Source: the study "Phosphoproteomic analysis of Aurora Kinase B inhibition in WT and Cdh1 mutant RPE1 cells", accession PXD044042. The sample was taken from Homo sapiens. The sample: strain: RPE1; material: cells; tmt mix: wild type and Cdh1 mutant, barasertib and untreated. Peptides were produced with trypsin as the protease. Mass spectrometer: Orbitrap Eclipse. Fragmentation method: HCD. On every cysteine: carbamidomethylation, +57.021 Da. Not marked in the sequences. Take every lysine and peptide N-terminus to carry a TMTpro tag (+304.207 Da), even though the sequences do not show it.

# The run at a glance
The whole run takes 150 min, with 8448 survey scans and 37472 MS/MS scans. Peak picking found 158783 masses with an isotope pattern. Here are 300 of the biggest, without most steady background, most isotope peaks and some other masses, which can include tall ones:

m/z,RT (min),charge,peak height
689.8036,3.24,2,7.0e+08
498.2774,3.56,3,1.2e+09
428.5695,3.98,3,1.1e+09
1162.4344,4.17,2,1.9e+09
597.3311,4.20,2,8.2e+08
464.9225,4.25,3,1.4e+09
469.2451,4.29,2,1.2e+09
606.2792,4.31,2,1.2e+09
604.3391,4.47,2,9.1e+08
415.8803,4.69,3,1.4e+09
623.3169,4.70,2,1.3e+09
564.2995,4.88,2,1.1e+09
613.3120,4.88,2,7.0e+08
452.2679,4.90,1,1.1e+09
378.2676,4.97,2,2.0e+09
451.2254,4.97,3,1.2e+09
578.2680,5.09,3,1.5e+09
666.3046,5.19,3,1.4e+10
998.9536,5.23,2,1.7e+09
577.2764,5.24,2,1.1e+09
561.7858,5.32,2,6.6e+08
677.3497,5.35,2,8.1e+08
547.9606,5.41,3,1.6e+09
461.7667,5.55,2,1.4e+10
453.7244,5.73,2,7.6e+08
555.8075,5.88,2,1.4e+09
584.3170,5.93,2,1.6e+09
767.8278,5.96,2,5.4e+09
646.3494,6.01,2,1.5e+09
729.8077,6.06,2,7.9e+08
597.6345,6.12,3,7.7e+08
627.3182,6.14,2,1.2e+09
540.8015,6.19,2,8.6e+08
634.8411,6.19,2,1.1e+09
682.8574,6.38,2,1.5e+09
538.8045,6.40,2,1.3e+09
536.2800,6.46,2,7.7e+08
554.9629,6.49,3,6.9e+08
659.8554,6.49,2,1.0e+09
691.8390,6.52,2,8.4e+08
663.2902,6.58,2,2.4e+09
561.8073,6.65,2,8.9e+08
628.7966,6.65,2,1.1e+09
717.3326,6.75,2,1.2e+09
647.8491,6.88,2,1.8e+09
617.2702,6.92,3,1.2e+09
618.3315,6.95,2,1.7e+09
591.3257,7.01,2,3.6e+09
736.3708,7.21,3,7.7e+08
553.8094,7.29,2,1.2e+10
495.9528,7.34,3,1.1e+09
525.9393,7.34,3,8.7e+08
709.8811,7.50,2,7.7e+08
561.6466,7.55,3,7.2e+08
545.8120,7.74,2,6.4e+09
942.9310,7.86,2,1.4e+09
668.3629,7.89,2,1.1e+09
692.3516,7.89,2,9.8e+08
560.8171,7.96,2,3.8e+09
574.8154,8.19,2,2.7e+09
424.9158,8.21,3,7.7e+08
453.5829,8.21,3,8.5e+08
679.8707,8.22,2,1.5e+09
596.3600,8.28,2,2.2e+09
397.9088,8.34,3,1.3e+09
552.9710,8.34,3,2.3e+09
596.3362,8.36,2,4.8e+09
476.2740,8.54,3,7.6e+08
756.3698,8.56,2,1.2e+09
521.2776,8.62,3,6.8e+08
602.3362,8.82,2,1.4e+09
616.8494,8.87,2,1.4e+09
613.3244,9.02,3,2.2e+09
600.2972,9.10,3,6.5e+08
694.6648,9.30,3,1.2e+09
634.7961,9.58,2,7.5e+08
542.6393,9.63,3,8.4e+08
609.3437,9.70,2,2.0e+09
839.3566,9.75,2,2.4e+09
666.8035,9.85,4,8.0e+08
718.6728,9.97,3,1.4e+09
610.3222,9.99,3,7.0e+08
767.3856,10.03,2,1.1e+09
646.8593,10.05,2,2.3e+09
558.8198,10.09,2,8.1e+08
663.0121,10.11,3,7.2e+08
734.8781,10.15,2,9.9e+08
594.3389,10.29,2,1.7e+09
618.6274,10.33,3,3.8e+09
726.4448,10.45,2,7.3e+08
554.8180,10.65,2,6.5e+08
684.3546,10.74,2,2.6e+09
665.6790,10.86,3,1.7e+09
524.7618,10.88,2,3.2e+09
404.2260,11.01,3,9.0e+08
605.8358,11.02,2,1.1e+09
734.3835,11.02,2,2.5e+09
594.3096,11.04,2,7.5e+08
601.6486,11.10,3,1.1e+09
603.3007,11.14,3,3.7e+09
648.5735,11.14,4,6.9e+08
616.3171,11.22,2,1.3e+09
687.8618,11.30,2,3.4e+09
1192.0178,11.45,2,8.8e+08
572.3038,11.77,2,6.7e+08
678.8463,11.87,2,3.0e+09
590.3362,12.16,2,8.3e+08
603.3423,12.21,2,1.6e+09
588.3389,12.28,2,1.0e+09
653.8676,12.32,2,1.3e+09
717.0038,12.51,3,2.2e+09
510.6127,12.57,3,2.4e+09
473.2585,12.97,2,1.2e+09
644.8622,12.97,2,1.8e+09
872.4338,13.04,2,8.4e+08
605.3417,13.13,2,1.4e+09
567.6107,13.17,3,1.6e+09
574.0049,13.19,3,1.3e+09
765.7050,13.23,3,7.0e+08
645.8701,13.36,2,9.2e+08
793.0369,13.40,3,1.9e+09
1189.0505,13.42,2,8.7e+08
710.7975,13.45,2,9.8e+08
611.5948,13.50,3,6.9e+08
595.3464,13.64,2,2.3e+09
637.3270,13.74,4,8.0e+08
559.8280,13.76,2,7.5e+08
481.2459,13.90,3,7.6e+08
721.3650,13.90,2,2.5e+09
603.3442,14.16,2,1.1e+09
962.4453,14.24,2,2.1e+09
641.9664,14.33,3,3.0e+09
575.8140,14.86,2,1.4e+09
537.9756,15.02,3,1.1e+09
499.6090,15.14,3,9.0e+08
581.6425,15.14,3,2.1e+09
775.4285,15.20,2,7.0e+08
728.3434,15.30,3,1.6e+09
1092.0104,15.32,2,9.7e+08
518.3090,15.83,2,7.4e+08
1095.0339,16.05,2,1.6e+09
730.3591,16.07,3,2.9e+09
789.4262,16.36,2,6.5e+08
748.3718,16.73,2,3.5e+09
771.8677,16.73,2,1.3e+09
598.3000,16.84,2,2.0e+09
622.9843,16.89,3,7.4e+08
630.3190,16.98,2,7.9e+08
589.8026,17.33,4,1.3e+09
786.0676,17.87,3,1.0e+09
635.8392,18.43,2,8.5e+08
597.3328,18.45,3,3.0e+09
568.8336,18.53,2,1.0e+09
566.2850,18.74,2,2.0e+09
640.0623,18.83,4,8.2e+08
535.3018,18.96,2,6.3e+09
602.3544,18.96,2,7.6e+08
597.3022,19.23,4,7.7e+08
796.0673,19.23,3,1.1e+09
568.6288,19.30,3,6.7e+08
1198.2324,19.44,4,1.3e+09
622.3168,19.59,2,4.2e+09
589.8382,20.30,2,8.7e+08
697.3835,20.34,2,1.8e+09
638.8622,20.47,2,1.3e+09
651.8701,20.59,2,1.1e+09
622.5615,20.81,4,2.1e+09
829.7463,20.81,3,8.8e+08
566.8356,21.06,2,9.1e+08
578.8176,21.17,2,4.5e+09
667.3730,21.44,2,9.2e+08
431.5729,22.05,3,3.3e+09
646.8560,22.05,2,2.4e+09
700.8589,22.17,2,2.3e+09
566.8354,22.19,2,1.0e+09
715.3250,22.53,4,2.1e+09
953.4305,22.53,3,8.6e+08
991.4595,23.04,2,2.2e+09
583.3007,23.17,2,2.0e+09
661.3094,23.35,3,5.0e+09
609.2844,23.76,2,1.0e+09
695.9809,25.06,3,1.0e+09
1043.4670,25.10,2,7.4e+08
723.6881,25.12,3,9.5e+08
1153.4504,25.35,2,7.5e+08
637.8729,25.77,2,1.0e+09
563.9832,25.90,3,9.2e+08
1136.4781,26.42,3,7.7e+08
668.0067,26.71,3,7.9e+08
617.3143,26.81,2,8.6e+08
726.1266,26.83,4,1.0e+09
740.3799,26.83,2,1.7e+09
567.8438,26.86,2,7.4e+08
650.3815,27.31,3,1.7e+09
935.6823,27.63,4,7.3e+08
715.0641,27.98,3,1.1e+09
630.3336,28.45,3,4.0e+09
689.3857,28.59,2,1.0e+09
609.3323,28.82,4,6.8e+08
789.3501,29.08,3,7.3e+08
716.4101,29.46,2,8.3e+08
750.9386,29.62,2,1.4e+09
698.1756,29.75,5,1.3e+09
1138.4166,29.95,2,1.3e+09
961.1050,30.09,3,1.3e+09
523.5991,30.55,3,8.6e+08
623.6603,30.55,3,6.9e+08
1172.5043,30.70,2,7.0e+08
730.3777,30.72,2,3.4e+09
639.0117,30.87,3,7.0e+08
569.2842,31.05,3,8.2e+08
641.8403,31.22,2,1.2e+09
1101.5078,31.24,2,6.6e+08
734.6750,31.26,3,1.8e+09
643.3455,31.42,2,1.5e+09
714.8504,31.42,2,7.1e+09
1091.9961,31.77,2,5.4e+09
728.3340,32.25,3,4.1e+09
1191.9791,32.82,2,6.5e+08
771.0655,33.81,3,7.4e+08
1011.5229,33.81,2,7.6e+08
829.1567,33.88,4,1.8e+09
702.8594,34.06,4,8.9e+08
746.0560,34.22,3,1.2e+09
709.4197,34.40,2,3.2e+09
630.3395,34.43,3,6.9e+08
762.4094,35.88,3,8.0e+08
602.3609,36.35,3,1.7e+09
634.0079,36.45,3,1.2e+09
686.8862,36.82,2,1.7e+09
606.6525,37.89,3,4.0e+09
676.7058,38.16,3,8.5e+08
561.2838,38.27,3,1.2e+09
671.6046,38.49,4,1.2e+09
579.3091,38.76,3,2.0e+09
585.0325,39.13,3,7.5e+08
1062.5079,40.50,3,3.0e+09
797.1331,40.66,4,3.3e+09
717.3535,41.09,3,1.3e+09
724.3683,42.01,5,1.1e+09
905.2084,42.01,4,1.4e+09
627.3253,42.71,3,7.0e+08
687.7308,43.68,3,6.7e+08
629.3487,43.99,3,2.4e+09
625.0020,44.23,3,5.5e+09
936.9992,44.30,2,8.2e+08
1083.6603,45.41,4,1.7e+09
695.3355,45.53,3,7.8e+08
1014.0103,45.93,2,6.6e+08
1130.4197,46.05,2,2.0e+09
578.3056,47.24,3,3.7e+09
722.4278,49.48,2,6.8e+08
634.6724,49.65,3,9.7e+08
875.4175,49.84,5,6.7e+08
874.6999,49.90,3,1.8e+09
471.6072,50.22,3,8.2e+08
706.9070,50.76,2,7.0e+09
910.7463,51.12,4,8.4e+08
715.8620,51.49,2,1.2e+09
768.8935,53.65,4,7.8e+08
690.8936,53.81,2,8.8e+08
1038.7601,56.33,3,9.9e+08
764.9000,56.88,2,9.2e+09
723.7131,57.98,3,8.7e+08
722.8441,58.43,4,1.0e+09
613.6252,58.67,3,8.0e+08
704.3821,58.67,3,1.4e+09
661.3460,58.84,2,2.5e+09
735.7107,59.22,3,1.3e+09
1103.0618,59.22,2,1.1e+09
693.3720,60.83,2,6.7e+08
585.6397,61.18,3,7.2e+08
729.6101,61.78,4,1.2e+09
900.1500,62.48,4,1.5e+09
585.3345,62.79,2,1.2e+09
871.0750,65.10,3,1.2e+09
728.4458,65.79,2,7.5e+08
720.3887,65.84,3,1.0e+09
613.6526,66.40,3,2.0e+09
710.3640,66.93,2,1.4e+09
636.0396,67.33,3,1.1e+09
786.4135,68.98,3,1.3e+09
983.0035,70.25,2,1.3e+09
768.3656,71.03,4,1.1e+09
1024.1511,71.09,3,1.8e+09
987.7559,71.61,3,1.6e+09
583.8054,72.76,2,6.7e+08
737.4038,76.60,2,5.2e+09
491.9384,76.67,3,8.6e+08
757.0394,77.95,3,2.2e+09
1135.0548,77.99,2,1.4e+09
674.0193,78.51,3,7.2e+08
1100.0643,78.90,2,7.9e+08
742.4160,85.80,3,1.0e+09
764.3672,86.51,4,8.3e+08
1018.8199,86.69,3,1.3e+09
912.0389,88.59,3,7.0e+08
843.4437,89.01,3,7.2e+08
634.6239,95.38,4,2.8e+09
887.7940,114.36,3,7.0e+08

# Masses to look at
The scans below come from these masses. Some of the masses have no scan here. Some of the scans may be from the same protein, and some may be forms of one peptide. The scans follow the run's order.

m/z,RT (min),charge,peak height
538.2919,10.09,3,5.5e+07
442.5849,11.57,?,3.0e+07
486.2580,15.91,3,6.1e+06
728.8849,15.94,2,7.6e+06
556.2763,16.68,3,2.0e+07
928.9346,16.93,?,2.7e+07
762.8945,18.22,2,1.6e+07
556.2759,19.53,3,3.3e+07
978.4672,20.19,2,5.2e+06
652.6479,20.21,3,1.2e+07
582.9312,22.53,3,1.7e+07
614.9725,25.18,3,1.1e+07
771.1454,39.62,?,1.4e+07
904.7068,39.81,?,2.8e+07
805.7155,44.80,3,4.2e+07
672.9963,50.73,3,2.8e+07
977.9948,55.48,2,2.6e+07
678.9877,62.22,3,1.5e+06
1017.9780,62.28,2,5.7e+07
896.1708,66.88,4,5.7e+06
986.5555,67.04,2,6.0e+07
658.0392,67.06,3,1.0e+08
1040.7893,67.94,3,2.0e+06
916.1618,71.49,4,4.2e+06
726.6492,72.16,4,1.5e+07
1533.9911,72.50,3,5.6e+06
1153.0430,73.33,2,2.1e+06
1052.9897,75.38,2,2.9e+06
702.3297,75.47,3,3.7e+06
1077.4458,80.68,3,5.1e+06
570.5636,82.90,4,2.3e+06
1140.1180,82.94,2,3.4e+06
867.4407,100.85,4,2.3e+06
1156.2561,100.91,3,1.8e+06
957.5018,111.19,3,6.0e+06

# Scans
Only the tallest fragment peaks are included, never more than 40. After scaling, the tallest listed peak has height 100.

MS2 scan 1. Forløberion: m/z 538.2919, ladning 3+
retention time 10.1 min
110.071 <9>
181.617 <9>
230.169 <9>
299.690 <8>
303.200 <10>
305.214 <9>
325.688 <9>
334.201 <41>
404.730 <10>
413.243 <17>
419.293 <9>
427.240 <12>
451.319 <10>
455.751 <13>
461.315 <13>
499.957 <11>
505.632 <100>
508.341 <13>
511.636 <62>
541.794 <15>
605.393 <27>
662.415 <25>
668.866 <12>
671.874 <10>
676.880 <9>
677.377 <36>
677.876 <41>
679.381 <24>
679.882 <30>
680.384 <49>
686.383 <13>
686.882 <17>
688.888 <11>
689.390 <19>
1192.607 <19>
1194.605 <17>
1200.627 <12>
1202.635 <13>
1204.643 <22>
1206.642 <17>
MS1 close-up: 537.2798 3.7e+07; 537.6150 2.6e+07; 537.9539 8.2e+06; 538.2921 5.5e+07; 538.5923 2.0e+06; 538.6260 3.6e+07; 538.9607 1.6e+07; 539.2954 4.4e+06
Assignments:
- 451.319: y1 +K
- 508.341: y2 +G
- 605.393: y3 +P
- 303.200: y3++
- 662.415: y4 +G
- 461.315: b1 +R
- 299.690: b2++ +H
- 334.201: b3-H3PO4++
- 427.240: b4-H3PO4++
- 455.751: b5-H3PO4++
- 505.632: p-H3PO4+++
- 110.071: Imm-H
- 305.214: tag ion
Suggested sequence: RHS(+79.97)WGPGK (prob. 99%)
From: A-kinase anchor protein 13 (AKAP13, Q12802)

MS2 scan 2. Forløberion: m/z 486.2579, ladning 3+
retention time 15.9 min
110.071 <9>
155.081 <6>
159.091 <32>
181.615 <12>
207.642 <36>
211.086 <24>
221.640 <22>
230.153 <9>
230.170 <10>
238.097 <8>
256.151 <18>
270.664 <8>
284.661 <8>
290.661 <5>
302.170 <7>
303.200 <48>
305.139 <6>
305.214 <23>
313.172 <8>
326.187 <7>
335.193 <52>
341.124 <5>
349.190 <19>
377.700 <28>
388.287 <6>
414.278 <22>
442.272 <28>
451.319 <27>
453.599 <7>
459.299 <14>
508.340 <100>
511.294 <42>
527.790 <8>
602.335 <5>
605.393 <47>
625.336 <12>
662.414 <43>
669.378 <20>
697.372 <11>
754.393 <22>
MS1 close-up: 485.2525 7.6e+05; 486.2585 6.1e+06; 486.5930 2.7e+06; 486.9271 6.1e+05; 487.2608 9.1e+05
Relative to scan 1, this peptide measures about 156.10 Da lighter. The peaks in common include scan 1's y1, y2, y3, y3++ and y4. Shifted by that mass, divided by the ion's charge: scan 1's b2++ to 221.640 (b1++ here).
Assignments:
- 451.319: y1 +K
- 508.340: y2 +G
- 605.393: y3 +P
- 303.200: y3++
- 662.414: y4 +G
- 442.272: b1 +H
- 221.640: b1++
- 305.139: b2++ +S(+79.97)
- 511.294: b2-H3PO4
- 256.151: b2-H3PO4++
- 697.372: b3-H3PO4
- 349.190: b3-H3PO4++
- 754.393: b4-H3PO4
- 377.700: b4-H3PO4++
- 414.278: a1
- 453.599: p-H3PO4+++
- 155.081: GP internal
- 110.071: Imm-H
- 159.091: Imm-W
- 305.214: tag ion
Suggested sequence: HS(+79.97)WGPGK (prob. 99%)
From: A-kinase anchor protein 13 (AKAP13, Q12802)

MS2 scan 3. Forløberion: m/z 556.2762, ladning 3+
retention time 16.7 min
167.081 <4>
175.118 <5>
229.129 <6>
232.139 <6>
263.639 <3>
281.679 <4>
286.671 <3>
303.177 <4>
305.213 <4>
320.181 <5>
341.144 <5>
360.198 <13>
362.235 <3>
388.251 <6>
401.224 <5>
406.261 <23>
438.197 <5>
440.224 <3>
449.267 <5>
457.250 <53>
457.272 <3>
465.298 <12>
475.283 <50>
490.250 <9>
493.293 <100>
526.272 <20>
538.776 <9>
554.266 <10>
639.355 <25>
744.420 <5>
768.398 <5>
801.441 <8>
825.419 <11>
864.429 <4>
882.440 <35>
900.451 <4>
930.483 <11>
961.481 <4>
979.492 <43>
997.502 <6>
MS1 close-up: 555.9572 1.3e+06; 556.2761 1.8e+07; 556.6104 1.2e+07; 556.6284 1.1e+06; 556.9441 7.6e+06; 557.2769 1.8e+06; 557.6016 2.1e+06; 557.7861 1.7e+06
Assignments:
- 175.118: y1 +R
- 232.139: y2 +G
- 303.177: y3 +A
- 360.198: y4 +G
- 457.250: y5 +P
- 229.129: y5++
- 406.261: b1 +T
- 493.293: b2 +S
- 744.420: b5 +PPG
- 801.441: b6 +G
- 930.483: b7 +E
- 440.224: y5-NH3
- 526.272: y6-H3PO4
- 263.639: y6-H3PO4++
- 639.355: y7-H3PO4
- 320.181: y7-H3PO4++
- 768.398: y8-H3PO4
- 825.419: y9-H3PO4
- 882.440: y10-H3PO4
- 979.492: y11-H3PO4
- 490.250: y11-H3PO4++
- 538.776: y12-H3PO4++
- 475.283: b2-H2O
- 465.298: a2
- 341.144: PGGE internal
- 438.197: PPGGE internal
- 305.213: tag ion
Suggested sequence: TSPPGGELS(+79.97)PGAGR (prob. 99%)
From: Forkhead box protein C2 (FOXC2, Q99958)

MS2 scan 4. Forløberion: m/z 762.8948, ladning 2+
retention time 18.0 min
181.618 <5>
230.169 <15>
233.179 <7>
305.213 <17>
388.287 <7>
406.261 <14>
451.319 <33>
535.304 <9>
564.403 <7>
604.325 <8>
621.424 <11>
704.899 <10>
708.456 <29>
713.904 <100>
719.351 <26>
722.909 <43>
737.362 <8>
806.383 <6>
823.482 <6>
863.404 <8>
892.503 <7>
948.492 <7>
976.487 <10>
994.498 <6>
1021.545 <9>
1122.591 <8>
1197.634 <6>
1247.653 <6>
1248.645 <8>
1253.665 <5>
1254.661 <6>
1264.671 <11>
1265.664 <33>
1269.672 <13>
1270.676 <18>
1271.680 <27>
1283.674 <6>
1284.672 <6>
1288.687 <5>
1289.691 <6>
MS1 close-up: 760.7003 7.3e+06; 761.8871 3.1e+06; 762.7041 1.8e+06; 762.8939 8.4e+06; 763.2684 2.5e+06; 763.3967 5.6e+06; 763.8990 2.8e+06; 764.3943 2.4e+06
Assignments:
- 451.319: y1 +K
- 564.403: y2 +L
- 621.424: y3 +G
- 708.456: y4 +S
- 823.482: y5 +D
- 406.261: b1 +T
- 535.304: b2 +E
- 892.503: y6-H3PO4
- 1021.545: y7-H3PO4
- 604.325: b3-H3PO4
- 719.351: b4-H3PO4
- 806.383: b5-H3PO4
- 863.404: b6-H3PO4
- 976.487: b7-H3PO4
- 713.904: p-H3PO4++
- 305.213: tag ion
Suggested sequence: TES(+79.97)DSGLK (prob. 98%)
From: A-kinase anchor protein 13 (AKAP13, Q12802)

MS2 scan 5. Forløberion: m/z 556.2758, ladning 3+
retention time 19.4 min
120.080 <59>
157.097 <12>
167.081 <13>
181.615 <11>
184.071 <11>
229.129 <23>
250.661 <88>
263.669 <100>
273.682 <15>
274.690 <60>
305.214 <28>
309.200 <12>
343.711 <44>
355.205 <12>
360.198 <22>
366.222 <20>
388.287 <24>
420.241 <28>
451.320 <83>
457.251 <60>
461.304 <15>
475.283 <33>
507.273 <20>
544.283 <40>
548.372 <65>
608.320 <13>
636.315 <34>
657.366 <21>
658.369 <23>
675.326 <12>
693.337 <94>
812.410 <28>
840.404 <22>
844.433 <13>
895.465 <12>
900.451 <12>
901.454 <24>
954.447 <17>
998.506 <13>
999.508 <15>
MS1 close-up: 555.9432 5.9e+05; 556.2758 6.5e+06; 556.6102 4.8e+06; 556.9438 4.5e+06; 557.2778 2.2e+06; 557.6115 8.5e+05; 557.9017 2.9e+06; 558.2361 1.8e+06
Same precursor as scan 3, but 3 min later. A modification may sit on another residue here, which would move the fragments between the two sites. Recurring here: that scan's y4, y5 and y5++.
Assignments:
- 360.198: y4
- 457.251: y5 +P
- 229.129: y5++
- 544.283: y6 +S
- 657.366: y7 +L
- 900.451: y10 +GGE
- 475.283: b2-H3PO4
- 305.214: tag ion
Suggested sequence: TS(+79.97)PPGGELSPGAGR (prob. 75%) or T(+79.97)SPPGGELSPGAGR (prob. 10%)
These differ only in where the modification sits.
From: Forkhead box protein C2 (FOXC2, Q99958)

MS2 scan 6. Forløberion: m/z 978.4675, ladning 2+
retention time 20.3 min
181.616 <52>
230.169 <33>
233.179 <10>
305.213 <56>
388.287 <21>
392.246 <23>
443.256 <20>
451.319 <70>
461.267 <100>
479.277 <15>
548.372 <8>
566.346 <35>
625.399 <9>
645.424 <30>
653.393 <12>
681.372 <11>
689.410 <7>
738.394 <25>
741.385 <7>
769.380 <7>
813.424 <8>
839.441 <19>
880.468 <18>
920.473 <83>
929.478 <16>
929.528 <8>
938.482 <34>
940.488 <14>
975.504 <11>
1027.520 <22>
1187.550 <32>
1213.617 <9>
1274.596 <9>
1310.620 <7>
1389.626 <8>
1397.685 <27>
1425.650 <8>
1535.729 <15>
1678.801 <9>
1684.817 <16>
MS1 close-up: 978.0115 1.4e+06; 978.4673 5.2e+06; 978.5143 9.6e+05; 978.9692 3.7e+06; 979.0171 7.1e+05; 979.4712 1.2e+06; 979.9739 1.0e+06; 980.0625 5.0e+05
Assignments:
- 451.319: y1 +K
- 566.346: y2 +D
- 681.372: y3 +D
- 738.394: y4 +G
- 839.441: y5 +T
- 940.488: y6 +T
- 1027.520: y7 +S
- 1187.550: y8 +C
- 1397.685: y10 +PI
- 392.246: b1 +S
- 769.380: b4 +S(+79.97)PI
- 461.267: b2-H3PO4
- 741.385: a4
- 929.478: p-H3PO4++
- 305.213: tag ion
Suggested sequence: SS(+79.97)PICSTTGDDK (prob. 99%)
From: A-kinase anchor protein 13 (AKAP13, Q12802)

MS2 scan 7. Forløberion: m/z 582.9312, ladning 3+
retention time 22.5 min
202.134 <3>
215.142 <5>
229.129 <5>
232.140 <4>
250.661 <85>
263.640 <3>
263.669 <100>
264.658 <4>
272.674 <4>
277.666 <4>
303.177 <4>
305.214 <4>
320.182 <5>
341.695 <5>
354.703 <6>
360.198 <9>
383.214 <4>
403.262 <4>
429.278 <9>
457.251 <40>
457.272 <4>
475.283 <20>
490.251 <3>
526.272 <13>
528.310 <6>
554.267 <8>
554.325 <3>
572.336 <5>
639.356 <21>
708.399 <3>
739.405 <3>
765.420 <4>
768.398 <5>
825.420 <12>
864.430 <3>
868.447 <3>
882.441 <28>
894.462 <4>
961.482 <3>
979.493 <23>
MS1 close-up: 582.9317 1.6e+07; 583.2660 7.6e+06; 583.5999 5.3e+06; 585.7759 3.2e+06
Against scan 3, the neutral mass is about 79.96 Da heavier. Recurring here: scan 3's y2, y3, y4, y5 and y5++.
Assignments:
- 232.140: y2 +GR
- 303.177: y3 +A
- 360.198: y4 +G
- 457.251: y5 +P
- 229.129: y5++
- 526.272: y6-H3PO4
- 263.640: y6-H3PO4++
- 639.356: y7-H3PO4
- 320.182: y7-H3PO4++
- 768.398: y8-H3PO4
- 825.420: y9-H3PO4
- 882.441: y10-H3PO4
- 979.493: y11-H3PO4
- 490.251: y11-H3PO4++
- 475.283: b2-H3PO4
- 572.336: b3-H3PO4
- 305.214: tag ion
Suggested sequence: TS(+79.97)PPGGELS(+79.97)PGAGR (prob. 75%) or T(+79.97)SPPGGELS(+79.97)PGAGR (prob. 20%)
These differ only in where the modification sits.
From: Forkhead box protein C2 (FOXC2, Q99958)

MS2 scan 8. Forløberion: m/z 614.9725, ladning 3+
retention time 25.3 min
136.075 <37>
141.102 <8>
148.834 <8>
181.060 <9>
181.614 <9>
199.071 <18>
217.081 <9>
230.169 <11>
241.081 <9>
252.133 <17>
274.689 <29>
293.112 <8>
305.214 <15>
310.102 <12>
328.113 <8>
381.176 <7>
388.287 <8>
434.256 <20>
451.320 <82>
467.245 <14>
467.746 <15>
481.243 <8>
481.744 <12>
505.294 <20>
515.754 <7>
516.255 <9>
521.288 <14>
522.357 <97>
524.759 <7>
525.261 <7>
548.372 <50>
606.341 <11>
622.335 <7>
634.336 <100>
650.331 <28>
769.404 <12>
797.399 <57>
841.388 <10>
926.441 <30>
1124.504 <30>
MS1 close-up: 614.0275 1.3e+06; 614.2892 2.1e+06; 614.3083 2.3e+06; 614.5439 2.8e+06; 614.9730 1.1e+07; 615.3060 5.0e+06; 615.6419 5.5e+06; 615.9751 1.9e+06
Assignments:
- 451.320: y1 +K
- 522.357: y2 +A
- 434.256: b1 +E
- 505.294: b2 +A
- 634.336: b3 +E
- 797.399: b4 +Y
- 926.441: b5 +E
- 1124.504: b7-H3PO4
- 606.341: a3
- 769.404: a4
- 293.112: EY internal
- 136.075: Imm-Y
- 305.214: tag ion
Suggested sequence: EAEYEES(+79.97)VAK (prob. 99%)
From: WD repeat-containing protein 3 (WDR3, Q9UNX4)

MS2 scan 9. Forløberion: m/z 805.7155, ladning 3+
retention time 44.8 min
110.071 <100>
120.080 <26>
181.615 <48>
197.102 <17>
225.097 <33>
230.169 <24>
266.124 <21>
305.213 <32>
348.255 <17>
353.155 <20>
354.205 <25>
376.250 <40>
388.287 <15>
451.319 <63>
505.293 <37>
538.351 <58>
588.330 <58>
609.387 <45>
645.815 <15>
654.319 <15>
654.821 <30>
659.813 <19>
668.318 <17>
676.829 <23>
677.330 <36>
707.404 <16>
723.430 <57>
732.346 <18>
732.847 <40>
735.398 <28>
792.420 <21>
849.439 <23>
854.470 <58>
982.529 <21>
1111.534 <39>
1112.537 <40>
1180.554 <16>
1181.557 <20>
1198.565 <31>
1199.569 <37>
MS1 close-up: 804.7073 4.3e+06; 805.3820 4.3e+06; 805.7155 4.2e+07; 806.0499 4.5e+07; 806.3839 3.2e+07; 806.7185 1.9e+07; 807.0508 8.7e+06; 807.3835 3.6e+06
Assignments:
- 451.319: y1 +K
- 538.351: y2 +S
- 609.387: y3 +A
- 723.430: y4 +N
- 854.470: y5 +M
- 982.529: y6 +Q
- 376.250: b1 +A
- 505.293: b2 +E
- 588.330: b3-H3PO4
- 735.398: b4-H3PO4
- 792.420: b5-H3PO4
- 849.439: b6-H3PO4
- 1111.534: b8-H3PO4
- 1198.565: b9-H3PO4
- 668.318: b10-H3PO4++
- 732.346: b11-H3PO4++
- 348.255: a1
- 197.102: SH-CO internal
- 225.097: SH internal
- 266.124: HQ internal
- 353.155: SHQ internal
- 110.071: Imm-H
- 120.080: Imm-F
- 305.213: tag ion
- 1112.537: b8-H3PO4 isotope
- 1199.569: b9-H3PO4 isotope
Suggested sequence: AET(+79.97)FGGFDSHQMNASK (prob. 99%)
From: A-kinase anchor protein 13 (AKAP13, Q12802)

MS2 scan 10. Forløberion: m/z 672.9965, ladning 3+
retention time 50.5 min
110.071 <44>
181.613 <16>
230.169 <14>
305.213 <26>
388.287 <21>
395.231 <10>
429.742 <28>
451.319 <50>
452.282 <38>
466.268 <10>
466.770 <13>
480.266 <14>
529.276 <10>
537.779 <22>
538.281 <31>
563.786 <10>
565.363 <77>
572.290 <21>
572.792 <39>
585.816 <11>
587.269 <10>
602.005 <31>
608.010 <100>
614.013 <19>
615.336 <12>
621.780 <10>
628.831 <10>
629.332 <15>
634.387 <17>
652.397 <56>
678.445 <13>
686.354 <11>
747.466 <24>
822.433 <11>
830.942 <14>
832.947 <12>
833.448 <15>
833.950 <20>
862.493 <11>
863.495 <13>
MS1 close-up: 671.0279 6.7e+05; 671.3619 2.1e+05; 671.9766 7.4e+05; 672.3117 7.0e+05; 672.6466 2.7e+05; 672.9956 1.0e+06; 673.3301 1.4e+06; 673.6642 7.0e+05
Assignments:
- 451.319: y1 +K
- 678.445: y3 +LN
- 452.282: b1 +F
- 565.363: b2 +L
- 652.397: b3 +S
- 395.231: b4++ +H
- 747.466: y4-H3PO4
- 862.493: y5-H3PO4
- 634.387: b3-H2O
- 429.742: b5-H3PO4++
- 480.266: b6-H3PO4++
- 537.779: b7-H3PO4++
- 110.071: Imm-H
- 305.213: tag ion
Suggested sequence: FLSHS(+79.97)TDS(+79.97)LNK (prob. 95%)
From: A-kinase anchor protein 13 (AKAP13, Q12802)

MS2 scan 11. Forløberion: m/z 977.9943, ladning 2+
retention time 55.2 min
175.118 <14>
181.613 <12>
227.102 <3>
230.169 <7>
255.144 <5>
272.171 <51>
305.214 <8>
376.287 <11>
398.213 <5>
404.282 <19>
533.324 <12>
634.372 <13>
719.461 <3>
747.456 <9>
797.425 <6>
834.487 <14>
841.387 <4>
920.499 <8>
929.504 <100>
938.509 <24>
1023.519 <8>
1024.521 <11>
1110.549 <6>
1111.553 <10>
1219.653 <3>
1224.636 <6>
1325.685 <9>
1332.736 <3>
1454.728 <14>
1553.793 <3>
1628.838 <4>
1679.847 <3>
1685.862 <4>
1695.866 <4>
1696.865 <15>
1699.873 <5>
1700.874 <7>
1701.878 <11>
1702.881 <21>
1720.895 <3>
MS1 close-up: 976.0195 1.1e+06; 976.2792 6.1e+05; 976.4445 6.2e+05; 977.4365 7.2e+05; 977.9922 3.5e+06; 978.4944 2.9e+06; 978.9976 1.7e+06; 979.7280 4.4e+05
Assignments:
- 175.118: y1 +R
- 272.171: y2 +P
- 404.282: b1 +V
- 533.324: b2 +E
- 634.372: b3 +T
- 747.456: b4 +L
- 834.487: b5 +S
- 255.144: y2-NH3
- 398.213: y4-H3PO4
- 797.425: y8-H3PO4
- 1023.519: y10-H3PO4
- 1110.549: y11-H3PO4
- 376.287: a1
- 719.461: a4
- 305.214: tag ion
Suggested sequence: VETLSPESALQGS(+79.97)PR (prob. 98%)
From: Forkhead box protein C2 (FOXC2, Q99958)

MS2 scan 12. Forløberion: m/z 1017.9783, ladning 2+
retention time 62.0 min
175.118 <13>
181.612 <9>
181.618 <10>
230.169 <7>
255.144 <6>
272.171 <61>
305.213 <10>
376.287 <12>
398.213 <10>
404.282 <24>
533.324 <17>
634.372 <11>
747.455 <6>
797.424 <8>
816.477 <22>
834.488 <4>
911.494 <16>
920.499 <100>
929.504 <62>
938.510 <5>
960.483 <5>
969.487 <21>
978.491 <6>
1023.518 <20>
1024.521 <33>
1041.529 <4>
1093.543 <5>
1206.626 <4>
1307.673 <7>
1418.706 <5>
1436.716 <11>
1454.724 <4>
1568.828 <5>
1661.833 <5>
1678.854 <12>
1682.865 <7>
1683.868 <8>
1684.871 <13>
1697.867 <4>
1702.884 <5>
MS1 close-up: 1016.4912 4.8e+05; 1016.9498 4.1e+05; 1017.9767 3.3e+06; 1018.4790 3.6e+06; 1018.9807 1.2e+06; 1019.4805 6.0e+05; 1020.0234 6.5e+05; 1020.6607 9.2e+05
Against scan 11, this peptide measures about 79.97 Da heavier. The peaks in common include scan 11's b1, b2, b3, b4, y1 and y2.
Assignments:
- 175.118: y1 +R
- 272.171: y2 +P
- 404.282: b1 +V
- 533.324: b2 +E
- 634.372: b3 +T
- 747.455: b4 +L
- 255.144: y2-NH3
- 398.213: y4-H3PO4
- 797.424: y8-H3PO4
- 1023.518: y10-H3PO4
- 816.477: b5-H3PO4
- 376.287: a1
- 305.213: tag ion
Suggested sequence: VETLS(+79.97)PESALQGS(+79.97)PR (prob. 98%)
From: Forkhead box protein C2 (FOXC2, Q99958)

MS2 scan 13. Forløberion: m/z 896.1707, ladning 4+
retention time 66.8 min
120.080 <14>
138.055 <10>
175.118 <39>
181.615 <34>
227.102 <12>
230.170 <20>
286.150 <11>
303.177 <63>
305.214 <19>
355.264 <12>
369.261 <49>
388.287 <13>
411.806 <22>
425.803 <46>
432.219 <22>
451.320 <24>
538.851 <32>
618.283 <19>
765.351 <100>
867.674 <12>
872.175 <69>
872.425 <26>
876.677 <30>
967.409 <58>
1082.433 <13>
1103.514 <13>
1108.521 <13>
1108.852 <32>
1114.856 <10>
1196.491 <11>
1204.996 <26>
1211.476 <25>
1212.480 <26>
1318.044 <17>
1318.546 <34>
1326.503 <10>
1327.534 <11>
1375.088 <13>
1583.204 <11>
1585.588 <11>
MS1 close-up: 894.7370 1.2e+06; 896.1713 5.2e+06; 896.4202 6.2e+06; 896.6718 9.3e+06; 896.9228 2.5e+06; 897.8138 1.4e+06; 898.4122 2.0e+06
Assignments:
- 175.118: y1 +R
- 303.177: y2 +Q
- 432.219: y3 +E
- 618.283: y5 +GE
- 765.351: y6 +F
- 967.409: y8 +SD
- 1082.433: y9 +D
- 1211.476: y10 +E
- 1326.503: y11 +D
- 369.261: b1++ +K
- 425.803: b2++ +L
- 538.851: b4++ +PE
- 872.425: b16+++
- 286.150: y2-NH3
- 227.102: PE internal
- 120.080: Imm-F
- 305.214: tag ion
- 1212.480: y10 isotope
Suggested sequence: KLPEPLSWRS(+79.97)DEEDEDSDFGEEQR (prob. 50%) or KLPEPLS(+79.97)WRSDEEDEDSDFGEEQR (prob. 50%)
These differ only in where the modification sits.
From: Glycerol-3-phosphate acyltransferase 1, mitochondrial (GPAM, Q9HCL2)

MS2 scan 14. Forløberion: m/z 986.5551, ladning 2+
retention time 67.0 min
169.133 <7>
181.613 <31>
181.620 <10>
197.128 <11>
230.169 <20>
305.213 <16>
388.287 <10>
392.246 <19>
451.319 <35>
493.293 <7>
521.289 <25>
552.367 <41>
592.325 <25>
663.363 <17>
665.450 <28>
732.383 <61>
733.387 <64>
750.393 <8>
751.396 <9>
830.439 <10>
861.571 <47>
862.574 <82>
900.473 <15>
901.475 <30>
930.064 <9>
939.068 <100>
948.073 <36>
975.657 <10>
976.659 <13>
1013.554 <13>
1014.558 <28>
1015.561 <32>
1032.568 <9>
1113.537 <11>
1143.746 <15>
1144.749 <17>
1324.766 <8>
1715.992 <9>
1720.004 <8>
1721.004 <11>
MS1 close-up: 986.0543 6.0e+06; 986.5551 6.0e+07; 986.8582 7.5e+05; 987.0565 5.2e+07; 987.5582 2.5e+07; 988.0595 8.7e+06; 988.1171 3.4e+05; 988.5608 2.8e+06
Assignments:
- 451.319: y1 +K
- 552.367: y2 +T
- 665.450: y3 +I
- 861.571: y5 +PV
- 392.246: b1 +S
- 521.289: b2 +E
- 592.325: b3 +A
- 663.363: b4 +A
- 732.383: b5-H3PO4
- 900.473: b7-H3PO4
- 1013.554: b8-H3PO4
- 493.293: a2
- 305.213: tag ion
Suggested sequence: SEAAS(+79.97)PALPVITK (prob. 99%)
From: Forkhead box protein C2 (FOXC2, Q99958)

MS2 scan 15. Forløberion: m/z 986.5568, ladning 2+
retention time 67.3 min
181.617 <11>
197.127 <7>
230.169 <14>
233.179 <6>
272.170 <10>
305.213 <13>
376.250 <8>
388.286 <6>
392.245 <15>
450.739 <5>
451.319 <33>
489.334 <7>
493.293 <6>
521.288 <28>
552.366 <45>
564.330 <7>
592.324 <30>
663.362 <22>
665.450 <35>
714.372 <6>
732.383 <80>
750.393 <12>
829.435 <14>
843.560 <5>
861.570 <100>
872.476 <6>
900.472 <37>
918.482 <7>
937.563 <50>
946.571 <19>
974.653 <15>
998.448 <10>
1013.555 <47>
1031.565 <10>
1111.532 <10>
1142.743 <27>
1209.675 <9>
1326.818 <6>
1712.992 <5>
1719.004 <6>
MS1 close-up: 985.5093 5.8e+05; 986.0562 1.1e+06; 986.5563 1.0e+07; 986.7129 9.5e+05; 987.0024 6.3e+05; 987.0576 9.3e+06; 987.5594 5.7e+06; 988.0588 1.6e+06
The same precursor as scan 14 and at about the same time. Recurring here: scan 14's b1, b2, b3, b4, y1, y2, y3 and y5.
Assignments:
- 451.319: y1 +K
- 552.366: y2 +T
- 665.450: y3 +I
- 861.570: y5 +PV
- 974.653: y6 +L
- 1142.743: y8 +PA
- 392.245: b1 +S
- 521.288: b2 +E
- 592.324: b3 +A
- 663.362: b4 +A
- 998.448: b7 +S(+79.97)PA
- 1111.532: b8 +L
- 843.560: y5-H2O
- 732.383: b5-H3PO4
- 829.435: b6-H3PO4
- 900.472: b7-H3PO4
- 1013.555: b8-H3PO4
- 1209.675: b10-H3PO4
- 493.293: a2
- 564.330: a3
- 937.563: p-H3PO4++
- 197.127: PV internal
- 305.213: tag ion
Suggested sequence: SEAAS(+79.97)PALPVITK (prob. 99%)
From: Forkhead box protein C2 (FOXC2, Q99958)

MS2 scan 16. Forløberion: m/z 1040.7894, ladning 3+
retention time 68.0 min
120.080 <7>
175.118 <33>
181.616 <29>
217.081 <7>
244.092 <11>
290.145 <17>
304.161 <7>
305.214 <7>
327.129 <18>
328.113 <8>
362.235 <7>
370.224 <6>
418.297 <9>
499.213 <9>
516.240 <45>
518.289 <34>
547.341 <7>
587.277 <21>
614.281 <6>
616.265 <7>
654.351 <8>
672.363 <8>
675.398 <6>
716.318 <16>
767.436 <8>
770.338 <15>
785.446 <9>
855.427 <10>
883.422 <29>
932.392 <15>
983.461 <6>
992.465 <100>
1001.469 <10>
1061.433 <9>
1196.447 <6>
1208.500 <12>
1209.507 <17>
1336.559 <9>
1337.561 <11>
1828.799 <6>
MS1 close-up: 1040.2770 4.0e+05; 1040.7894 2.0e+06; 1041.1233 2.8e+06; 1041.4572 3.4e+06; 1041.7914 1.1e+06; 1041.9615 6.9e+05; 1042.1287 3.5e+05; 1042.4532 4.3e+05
Assignments:
- 175.118: y1 +R
- 290.145: y2 +D
- 516.240: y4 +PE
- 587.277: y5 +A
- 716.318: y6 +E
- 932.392: y8 +TD
- 1061.433: y9 +E
- 1208.500: y10 +F
- 1336.559: y12 +GA
- 362.235: b1 +G
- 616.265: b3 +SS(+79.97)
- 770.338: b5 +PG
- 883.422: b6 +I
- 499.213: y4-NH3
- 518.289: b3-H3PO4
- 672.363: b5-H3PO4
- 785.446: b6-H3PO4
- 855.427: a6
- 217.081: DT internal
- 244.092: QD internal
- 120.080: Imm-F
- 305.214: tag ion
- 1209.507: y10 isotope
- 1337.561: y12 isotope
Suggested sequence: GSS(+79.97)PGIQDTLEAEDGAFETDEAPEDR (prob. 80%) or GS(+79.97)SPGIQDTLEAEDGAFETDEAPEDR (prob. 20%)
These differ only in where the modification sits.
From: WD repeat-containing protein 3 (WDR3, Q9UNX4)

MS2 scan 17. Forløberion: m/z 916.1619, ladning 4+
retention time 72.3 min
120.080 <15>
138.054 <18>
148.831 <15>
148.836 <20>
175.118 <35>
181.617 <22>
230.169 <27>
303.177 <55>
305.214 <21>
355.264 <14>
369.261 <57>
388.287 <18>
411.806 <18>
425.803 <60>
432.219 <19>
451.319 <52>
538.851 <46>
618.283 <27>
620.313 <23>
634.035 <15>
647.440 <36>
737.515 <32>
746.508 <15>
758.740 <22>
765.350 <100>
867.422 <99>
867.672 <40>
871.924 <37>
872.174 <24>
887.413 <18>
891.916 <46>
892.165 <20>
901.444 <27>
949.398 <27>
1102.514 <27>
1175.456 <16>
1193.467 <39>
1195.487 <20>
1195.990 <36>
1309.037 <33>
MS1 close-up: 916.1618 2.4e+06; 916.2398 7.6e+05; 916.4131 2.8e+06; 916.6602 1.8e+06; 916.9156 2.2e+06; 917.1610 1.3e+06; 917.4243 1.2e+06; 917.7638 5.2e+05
Assignments:
- 175.118: y1 +R
- 303.177: y2 +Q
- 432.219: y3 +E
- 618.283: y5 +GE
- 765.350: y6 +F
- 737.515: b1 +K
- 369.261: b1++
- 425.803: b2++ +L
- 538.851: b4++ +PE
- 949.398: y8-H3PO4
- 1193.467: y10-H3PO4
- 120.080: Imm-F
- 305.214: tag ion
Suggested sequence: KLPEPLSWRS(+79.97)DEEDEDS(+79.97)DFGEEQR (prob. 45%) or KLPEPLS(+79.97)WRSDEEDEDS(+79.97)DFGEEQR (prob. 40%)
These differ only in where the modification sits.
From: Glycerol-3-phosphate acyltransferase 1, mitochondrial (GPAM, Q9HCL2)

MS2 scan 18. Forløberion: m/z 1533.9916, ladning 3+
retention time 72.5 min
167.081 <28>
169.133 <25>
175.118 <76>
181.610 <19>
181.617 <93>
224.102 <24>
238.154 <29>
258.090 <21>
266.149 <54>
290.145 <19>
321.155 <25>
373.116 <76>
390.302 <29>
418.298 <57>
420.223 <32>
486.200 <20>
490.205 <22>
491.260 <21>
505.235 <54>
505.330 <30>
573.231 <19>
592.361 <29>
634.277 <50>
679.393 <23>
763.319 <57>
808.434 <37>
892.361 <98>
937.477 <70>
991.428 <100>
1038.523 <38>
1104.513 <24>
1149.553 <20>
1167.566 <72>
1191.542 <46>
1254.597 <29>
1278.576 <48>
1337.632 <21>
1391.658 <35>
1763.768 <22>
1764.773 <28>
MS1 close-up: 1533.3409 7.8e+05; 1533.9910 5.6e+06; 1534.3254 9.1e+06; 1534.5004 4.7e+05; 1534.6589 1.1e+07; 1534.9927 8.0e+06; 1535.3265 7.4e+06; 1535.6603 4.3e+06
Assignments:
- 175.118: y1 +R
- 290.145: y2 +D
- 505.235: y4 +NT
- 634.277: y5 +E
- 763.319: y6 +E
- 892.361: y7 +E
- 991.428: y8 +V
- 1104.513: y9 +I
- 1191.542: y10 +S
- 1278.576: y11 +S
- 1391.658: y12 +L
- 1763.768: y15 +PCD
- 418.298: b1 +L
- 505.330: b2 +S
- 592.361: b3 +S
- 679.393: b4 +S
- 808.434: b5 +E
- 937.477: b6 +E
- 1038.523: b7 +T
- 1167.566: b8 +E
- 1254.597: b9 +S
- 1149.553: b8-H2O
- 1337.632: b10-H2O
- 390.302: a1
- 258.090: CP internal
- 373.116: PCD internal
- 486.200: PCDL internal
- 573.231: PCDLS internal
- 1764.773: y15 isotope
Suggested sequence: LSSSEETESTQCCPGSPVAQTES(+79.97)PCDLSSIVEEENTDR (prob. 45%) or LSSSEETESTQCCPGS(+79.97)PVAQTESPCDLSSIVEEENTDR (prob. 40%) or LSSSEETEST(+79.97)QCCPGSPVAQTESPCDLSSIVEEENTDR (prob. 10%) or LSSSEETESTQCCPGSPVAQT(+79.97)ESPCDLSSIVEEENTDR (prob. 5%)
These differ only in where the modification sits.
From: A-kinase anchor protein 13 (AKAP13, Q12802)

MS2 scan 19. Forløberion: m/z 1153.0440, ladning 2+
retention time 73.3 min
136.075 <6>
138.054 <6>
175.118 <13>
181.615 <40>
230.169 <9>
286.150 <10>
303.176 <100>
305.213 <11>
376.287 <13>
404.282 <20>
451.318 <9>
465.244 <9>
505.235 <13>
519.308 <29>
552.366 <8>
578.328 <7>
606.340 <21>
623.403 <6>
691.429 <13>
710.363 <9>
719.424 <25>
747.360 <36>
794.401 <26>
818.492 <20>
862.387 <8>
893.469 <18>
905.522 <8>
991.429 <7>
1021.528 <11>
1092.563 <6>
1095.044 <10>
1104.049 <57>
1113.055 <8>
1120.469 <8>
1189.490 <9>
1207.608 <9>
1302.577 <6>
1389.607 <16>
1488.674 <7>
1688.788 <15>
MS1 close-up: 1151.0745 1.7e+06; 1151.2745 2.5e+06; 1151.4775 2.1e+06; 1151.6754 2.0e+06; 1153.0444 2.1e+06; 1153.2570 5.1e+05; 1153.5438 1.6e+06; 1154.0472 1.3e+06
Assignments:
- 175.118: y1 +R
- 303.176: y2 +Q
- 505.235: y4 +SD
- 747.360: y6 +LE
- 862.387: y7 +D
- 991.429: y8 +E
- 1120.469: y9 +E
- 404.282: b1 +V
- 519.308: b2 +D
- 606.340: b3 +S
- 719.424: b4 +L
- 818.492: b5 +V
- 905.522: b6 +S
- 286.150: y2-NH3
- 1189.490: y10-H3PO4
- 1302.577: y11-H3PO4
- 1389.607: y12-H3PO4
- 1488.674: y13-H3PO4
- 1688.788: y15-H3PO4
- 376.287: a1
- 691.429: a4
- 1104.049: p-H3PO4++
- 305.213: tag ion
Suggested sequence: VDSLVSLS(+79.97)EEDLESDQR (prob. 99%)
From: A-kinase anchor protein 13 (AKAP13, Q12802)

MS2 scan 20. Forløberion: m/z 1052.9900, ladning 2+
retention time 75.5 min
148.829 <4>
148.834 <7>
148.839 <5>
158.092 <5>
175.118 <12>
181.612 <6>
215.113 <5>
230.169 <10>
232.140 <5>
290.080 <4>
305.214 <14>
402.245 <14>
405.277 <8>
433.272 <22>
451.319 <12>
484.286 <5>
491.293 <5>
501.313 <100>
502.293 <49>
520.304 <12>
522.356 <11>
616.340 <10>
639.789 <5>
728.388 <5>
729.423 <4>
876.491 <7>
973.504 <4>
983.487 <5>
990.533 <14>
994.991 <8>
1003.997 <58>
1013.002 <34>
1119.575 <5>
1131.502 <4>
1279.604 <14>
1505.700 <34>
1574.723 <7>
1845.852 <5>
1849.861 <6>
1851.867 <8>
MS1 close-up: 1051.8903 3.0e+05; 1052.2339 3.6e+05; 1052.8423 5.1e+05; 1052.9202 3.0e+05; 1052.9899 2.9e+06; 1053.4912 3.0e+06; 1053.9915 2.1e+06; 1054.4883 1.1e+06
Assignments:
- 175.118: y1 +R
- 232.140: y2 +G
- 402.245: y4 +GL
- 501.313: y5 +V
- 616.340: y6 +D
- 729.423: y7 +L
- 876.491: y8 +F
- 990.533: y9 +N
- 1119.575: y10 +E
- 1279.604: y11 +C
- 1505.700: y13 +PE
- 433.272: b1 +Q
- 158.092: y1-NH3
- 215.113: y2-NH3
- 484.286: y5-NH3
- 973.504: y9-NH3
- 1574.723: y14-H3PO4
- 502.293: b2-H3PO4
- 728.388: b4-H3PO4
- 1131.502: b7-H3PO4
- 405.277: a1
- 1003.997: p-H3PO4++
- 290.080: EC internal
- 305.214: tag ion
Suggested sequence: QS(+79.97)PECENFLDVGLGR (prob. 99%)
From: A-kinase anchor protein 13 (AKAP13, Q12802)

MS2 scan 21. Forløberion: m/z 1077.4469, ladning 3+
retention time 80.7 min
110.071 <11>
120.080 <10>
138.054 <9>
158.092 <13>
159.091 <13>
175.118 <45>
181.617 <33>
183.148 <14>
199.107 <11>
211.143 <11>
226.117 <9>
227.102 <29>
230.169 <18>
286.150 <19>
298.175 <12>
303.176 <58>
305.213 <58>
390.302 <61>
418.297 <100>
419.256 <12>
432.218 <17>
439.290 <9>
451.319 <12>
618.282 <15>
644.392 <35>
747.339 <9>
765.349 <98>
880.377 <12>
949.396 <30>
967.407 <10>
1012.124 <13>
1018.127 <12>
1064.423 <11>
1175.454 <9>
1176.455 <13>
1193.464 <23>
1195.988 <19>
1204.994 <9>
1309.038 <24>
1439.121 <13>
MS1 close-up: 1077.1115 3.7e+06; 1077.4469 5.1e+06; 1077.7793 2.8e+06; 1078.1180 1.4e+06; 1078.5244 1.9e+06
Assignments:
- 175.118: y1 +R
- 303.176: y2 +Q
- 432.218: y3 +E
- 618.282: y5 +GE
- 765.349: y6 +F
- 880.377: y7 +D
- 418.297: b1 +L
- 644.392: b3 +PE
- 158.092: y1-NH3
- 286.150: y2-NH3
- 747.339: y6-H2O
- 949.396: y8-H3PO4
- 1064.423: y9-H3PO4
- 1193.464: y10-H3PO4
- 390.302: a1
- 183.148: PL-CO internal
- 199.107: PE-CO internal
- 211.143: PL internal
- 227.102: PE internal
- 120.080: Imm-F
- 159.091: Imm-W
- 305.213: tag ion
Suggested sequence: LPEPLS(+79.97)WRSDEEDEDS(+79.97)DFGEEQR as its M+1 isotope (prob. 60%) or LPEPLSWRS(+79.97)DEEDEDS(+79.97)DFGEEQR as its M+1 isotope (prob. 35%)
These differ only in where the modification sits.
From: Glycerol-3-phosphate acyltransferase 1, mitochondrial (GPAM, Q9HCL2)

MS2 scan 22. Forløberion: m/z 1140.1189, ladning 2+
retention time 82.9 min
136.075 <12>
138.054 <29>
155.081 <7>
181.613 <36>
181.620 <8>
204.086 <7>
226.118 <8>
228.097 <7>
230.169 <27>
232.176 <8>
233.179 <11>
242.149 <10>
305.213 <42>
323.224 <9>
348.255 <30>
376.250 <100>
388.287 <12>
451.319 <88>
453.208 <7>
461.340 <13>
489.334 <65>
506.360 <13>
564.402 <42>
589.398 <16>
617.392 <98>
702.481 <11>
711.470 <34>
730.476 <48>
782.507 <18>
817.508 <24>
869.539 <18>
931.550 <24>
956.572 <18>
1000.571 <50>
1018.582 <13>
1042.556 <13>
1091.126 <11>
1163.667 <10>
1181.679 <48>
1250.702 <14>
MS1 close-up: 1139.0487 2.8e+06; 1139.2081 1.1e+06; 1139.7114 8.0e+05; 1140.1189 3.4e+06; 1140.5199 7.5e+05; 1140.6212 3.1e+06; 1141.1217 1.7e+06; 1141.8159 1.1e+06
Assignments:
- 451.319: y1 +K
- 564.402: y2 +L
- 711.470: y3 +F
- 782.507: y4 +A
- 869.539: y5 +S
- 956.572: y6 +S
- 1181.679: y9 +PGA
- 376.250: b1 +A
- 489.334: b2 +L
- 617.392: b3 +Q
- 730.476: b4 +L
- 817.508: b5 +S
- 931.550: b6 +N
- 1163.667: y9-H2O
- 1250.702: y10-H3PO4
- 1000.571: b7-H3PO4
- 348.255: a1
- 461.340: a2
- 589.398: a3
- 702.481: a4
- 1091.126: p-H3PO4++
- 155.081: PG internal
- 226.118: PGA internal
- 242.149: LQ internal
- 305.213: tag ion
Suggested sequence: ALQLSNS(+79.97)PGASSAFLK (prob. 98%)
From: A-kinase anchor protein 13 (AKAP13, Q12802)

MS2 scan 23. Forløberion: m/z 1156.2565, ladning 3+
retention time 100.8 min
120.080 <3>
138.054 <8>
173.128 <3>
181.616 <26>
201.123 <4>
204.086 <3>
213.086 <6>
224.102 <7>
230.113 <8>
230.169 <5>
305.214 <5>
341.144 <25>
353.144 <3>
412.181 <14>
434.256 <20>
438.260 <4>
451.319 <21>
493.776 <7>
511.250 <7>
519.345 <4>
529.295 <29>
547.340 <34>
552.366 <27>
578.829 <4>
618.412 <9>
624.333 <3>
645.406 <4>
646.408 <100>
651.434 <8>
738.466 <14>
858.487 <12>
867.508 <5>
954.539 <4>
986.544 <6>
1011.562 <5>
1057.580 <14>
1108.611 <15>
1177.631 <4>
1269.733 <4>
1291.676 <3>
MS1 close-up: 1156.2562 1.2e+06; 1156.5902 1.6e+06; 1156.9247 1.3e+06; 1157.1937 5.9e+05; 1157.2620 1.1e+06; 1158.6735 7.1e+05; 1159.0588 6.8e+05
Assignments:
- 451.319: y1 +K
- 552.366: y2 +T
- 651.434: y3 +V
- 738.466: y4 +S
- 867.508: y5 +E
- 954.539: y6 +S
- 1011.562: y7 +G
- 1108.611: y8 +P
- 434.256: b1 +E
- 547.340: b2 +L
- 646.408: b3 +V
- 858.487: b5 +PD
- 986.544: b6 +Q
- 1057.580: b7 +A
- 1269.733: b9 +VI
- 1177.631: y9-H3PO4
- 1291.676: y10-H3PO4
- 519.345: a2
- 618.412: a3
- 173.128: IS-CO internal
- 201.123: IS internal
- 213.086: PD internal
- 341.144: PDQ internal
- 412.181: PDQA internal
- 511.250: PDQAV internal
- 624.333: PDQAVI internal
- 120.080: Imm-F
- 305.214: tag ion
Suggested sequence: ELVPDQAVISDSTFSLANS(+79.97)PGSESVTK (prob. 90%)
From: A-kinase anchor protein 13 (AKAP13, Q12802)

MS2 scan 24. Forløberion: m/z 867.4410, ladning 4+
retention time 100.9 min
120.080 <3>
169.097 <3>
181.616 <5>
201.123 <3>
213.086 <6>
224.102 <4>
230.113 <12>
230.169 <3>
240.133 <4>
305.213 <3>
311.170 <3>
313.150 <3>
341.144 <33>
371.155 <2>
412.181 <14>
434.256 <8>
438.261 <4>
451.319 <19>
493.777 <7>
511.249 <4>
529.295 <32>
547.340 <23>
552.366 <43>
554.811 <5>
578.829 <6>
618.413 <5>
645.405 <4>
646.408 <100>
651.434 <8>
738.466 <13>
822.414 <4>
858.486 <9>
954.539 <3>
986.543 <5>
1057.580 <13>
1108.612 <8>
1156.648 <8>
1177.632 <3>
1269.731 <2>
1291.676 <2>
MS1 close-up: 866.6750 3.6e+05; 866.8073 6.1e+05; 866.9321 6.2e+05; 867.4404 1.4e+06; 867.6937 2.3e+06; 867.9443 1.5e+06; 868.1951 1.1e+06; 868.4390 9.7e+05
Same neutral mass as scan 23, in a different charge state and at about the same time. Recurring here: that scan's b7, b9, y1, y2, y3, y4, y6 and y8.
Assignments:
- 451.319: y1 +K
- 552.366: y2 +T
- 651.434: y3 +V
- 738.466: y4 +S
- 954.539: y6 +SE
- 1108.612: y8 +PG
- 554.811: y8++
- 434.256: b1 +E
- 547.340: b2 +L
- 646.408: b3 +V
- 858.486: b5 +PD
- 986.543: b6 +Q
- 1057.580: b7 +A
- 1156.648: b8 +V
- 1269.731: b9 +I
- 1177.632: y9-H3PO4
- 1291.676: y10-H3PO4
- 618.413: a3
- 201.123: IS internal
- 213.086: PD internal
- 341.144: PDQ internal
- 371.155: PGSE internal
- 412.181: PDQA internal
- 511.249: PDQAV internal
- 120.080: Imm-F
- 305.213: tag ion
Suggested sequence: ELVPDQAVISDSTFSLANS(+79.97)PGSESVTK (prob. 85%)
From: A-kinase anchor protein 13 (AKAP13, Q12802)

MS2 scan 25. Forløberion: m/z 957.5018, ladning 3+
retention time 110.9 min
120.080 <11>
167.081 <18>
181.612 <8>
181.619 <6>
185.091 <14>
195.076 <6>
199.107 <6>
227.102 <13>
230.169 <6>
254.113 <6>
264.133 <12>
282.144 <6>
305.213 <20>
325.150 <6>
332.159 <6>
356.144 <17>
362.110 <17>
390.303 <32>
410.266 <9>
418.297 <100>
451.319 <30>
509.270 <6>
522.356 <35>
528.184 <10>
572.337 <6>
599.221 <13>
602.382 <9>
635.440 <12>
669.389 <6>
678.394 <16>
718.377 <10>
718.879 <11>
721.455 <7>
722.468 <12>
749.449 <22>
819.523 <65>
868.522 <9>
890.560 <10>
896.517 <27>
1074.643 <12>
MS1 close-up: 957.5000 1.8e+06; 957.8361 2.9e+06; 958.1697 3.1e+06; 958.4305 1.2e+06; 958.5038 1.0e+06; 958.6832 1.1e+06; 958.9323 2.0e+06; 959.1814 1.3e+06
Assignments:
- 451.319: y1 +K
- 522.356: y2 +A
- 635.440: y3 +I
- 722.468: y4 +S
- 819.523: y5 +P
- 410.266: y5++
- 890.560: y6 +A
- 1074.643: y8 +PS
- 718.377: y11++ +PPS(+79.97)
- 418.297: b1 +I
- 602.382: b3 +PS
- 749.449: b4 +F
- 896.517: b5 +F
- 572.337: y9-H3PO4++
- 669.389: y11-H3PO4++
- 390.303: a1
- 721.455: a4
- 868.522: a5
- 167.081: PS-H2O internal
- 185.091: PS internal
- 199.107: PE-CO internal
- 227.102: PE internal
- 264.133: PSP-H2O internal
- 282.144: PSP internal
- 332.159: PSF internal
- 356.144: PEE internal
- 362.110: PPS(+79.97) internal
- 120.080: Imm-F
- 305.213: tag ion
- 718.879: y11++ isotope
Suggested sequence: IPSFFPSPEEPPS(+79.97)PSAPSIAK (prob. 75%) or IPSFFPS(+79.97)PEEPPSPSAPSIAK (prob. 20%)
These differ only in where the modification sits.
From: A-kinase anchor protein 13 (AKAP13, Q12802)

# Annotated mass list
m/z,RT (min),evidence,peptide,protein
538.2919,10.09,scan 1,RHS(+79.97)WGPGK,AKAP13
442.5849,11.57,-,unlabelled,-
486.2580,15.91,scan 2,HS(+79.97)WGPGK,AKAP13
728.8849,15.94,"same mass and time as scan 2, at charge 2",HS(+79.97)WGPGK,AKAP13
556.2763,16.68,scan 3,TSPPGGELS(+79.97)PGAGR,FOXC2
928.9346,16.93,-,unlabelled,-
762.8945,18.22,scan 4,TES(+79.97)DSGLK,AKAP13
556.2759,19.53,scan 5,TS(+79.97)PPGGELSPGAGR (site uncertain),FOXC2
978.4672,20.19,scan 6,SS(+79.97)PICSTTGDDK,AKAP13
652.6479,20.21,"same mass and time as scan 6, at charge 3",SS(+79.97)PICSTTGDDK,AKAP13
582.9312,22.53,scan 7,TS(+79.97)PPGGELS(+79.97)PGAGR (site uncertain),FOXC2
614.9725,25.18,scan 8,EAEYEES(+79.97)VAK,WDR3
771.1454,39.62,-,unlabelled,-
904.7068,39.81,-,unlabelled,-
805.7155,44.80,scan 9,AET(+79.97)FGGFDSHQMNASK,AKAP13
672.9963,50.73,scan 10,FLSHS(+79.97)TDS(+79.97)LNK,AKAP13
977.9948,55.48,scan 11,VETLSPESALQGS(+79.97)PR,FOXC2
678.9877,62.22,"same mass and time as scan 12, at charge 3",VETLS(+79.97)PESALQGS(+79.97)PR,FOXC2
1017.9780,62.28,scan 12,VETLS(+79.97)PESALQGS(+79.97)PR,FOXC2
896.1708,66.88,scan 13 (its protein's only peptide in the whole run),KLPEPLSWRS(+79.97)DEEDEDSDFGEEQR (site uncertain),GPAM (rests on one peptide)
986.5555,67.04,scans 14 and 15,SEAAS(+79.97)PALPVITK,FOXC2
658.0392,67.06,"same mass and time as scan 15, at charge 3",SEAAS(+79.97)PALPVITK,FOXC2
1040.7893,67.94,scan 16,GSS(+79.97)PGIQDTLEAEDGAFETDEAPEDR (site uncertain),WDR3
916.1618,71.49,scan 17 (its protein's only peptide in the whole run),KLPEPLSWRS(+79.97)DEEDEDS(+79.97)DFGEEQR (site uncertain),GPAM (rests on one peptide)
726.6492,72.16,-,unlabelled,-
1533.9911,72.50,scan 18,LSSSEETESTQCCPGSPVAQTES(+79.97)PCDLSSIVEEENTDR (site uncertain),AKAP13
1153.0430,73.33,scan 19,VDSLVSLS(+79.97)EEDLESDQR,AKAP13
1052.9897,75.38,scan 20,QS(+79.97)PECENFLDVGLGR,AKAP13
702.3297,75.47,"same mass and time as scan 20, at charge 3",QS(+79.97)PECENFLDVGLGR,AKAP13
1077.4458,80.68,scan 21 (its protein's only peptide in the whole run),LPEPLS(+79.97)WRSDEEDEDS(+79.97)DFGEEQR as its M+1 isotope (site uncertain),GPAM (rests on one peptide)
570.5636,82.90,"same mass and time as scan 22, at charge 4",ALQLSNS(+79.97)PGASSAFLK,AKAP13
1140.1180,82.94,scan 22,ALQLSNS(+79.97)PGASSAFLK,AKAP13
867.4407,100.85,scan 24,ELVPDQAVISDSTFSLANS(+79.97)PGSESVTK,AKAP13
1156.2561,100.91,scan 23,ELVPDQAVISDSTFSLANS(+79.97)PGSESVTK,AKAP13
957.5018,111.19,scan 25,IPSFFPSPEEPPS(+79.97)PSAPSIAK (site uncertain),AKAP13

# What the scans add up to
- Scans 1, 2, 4, 6, 9, 10, 18, 19, 20, 22, 23, 24 and 25: 12 peptides of A-kinase anchor protein 13 (AKAP13, Q12802). These scans cover residues 330-367, 649-660, 772-798, 977-992, 1410-1424, 1563-1570, 1640-1656, 1925-1935, 2465-2480, 2496-2503 and 2697-2717 of its 2813 residues.
- Scans 3, 5, 7, 11, 12, 14 and 15: 3 peptides of Forkhead box protein C2 (FOXC2, Q99958). These scans cover residues 215-242 and 280-293 of its 501 residues.
- Scans 8 and 16: 2 peptides of WD repeat-containing protein 3 (WDR3, Q9UNX4). These scans cover residues 239-264 and 720-729 of its 943 residues.
- Scans 13, 17 and 21: 2 peptides of Glycerol-3-phosphate acyltransferase 1, mitochondrial (GPAM, Q9HCL2). These scans cover residues 679-702 of its 828 residues.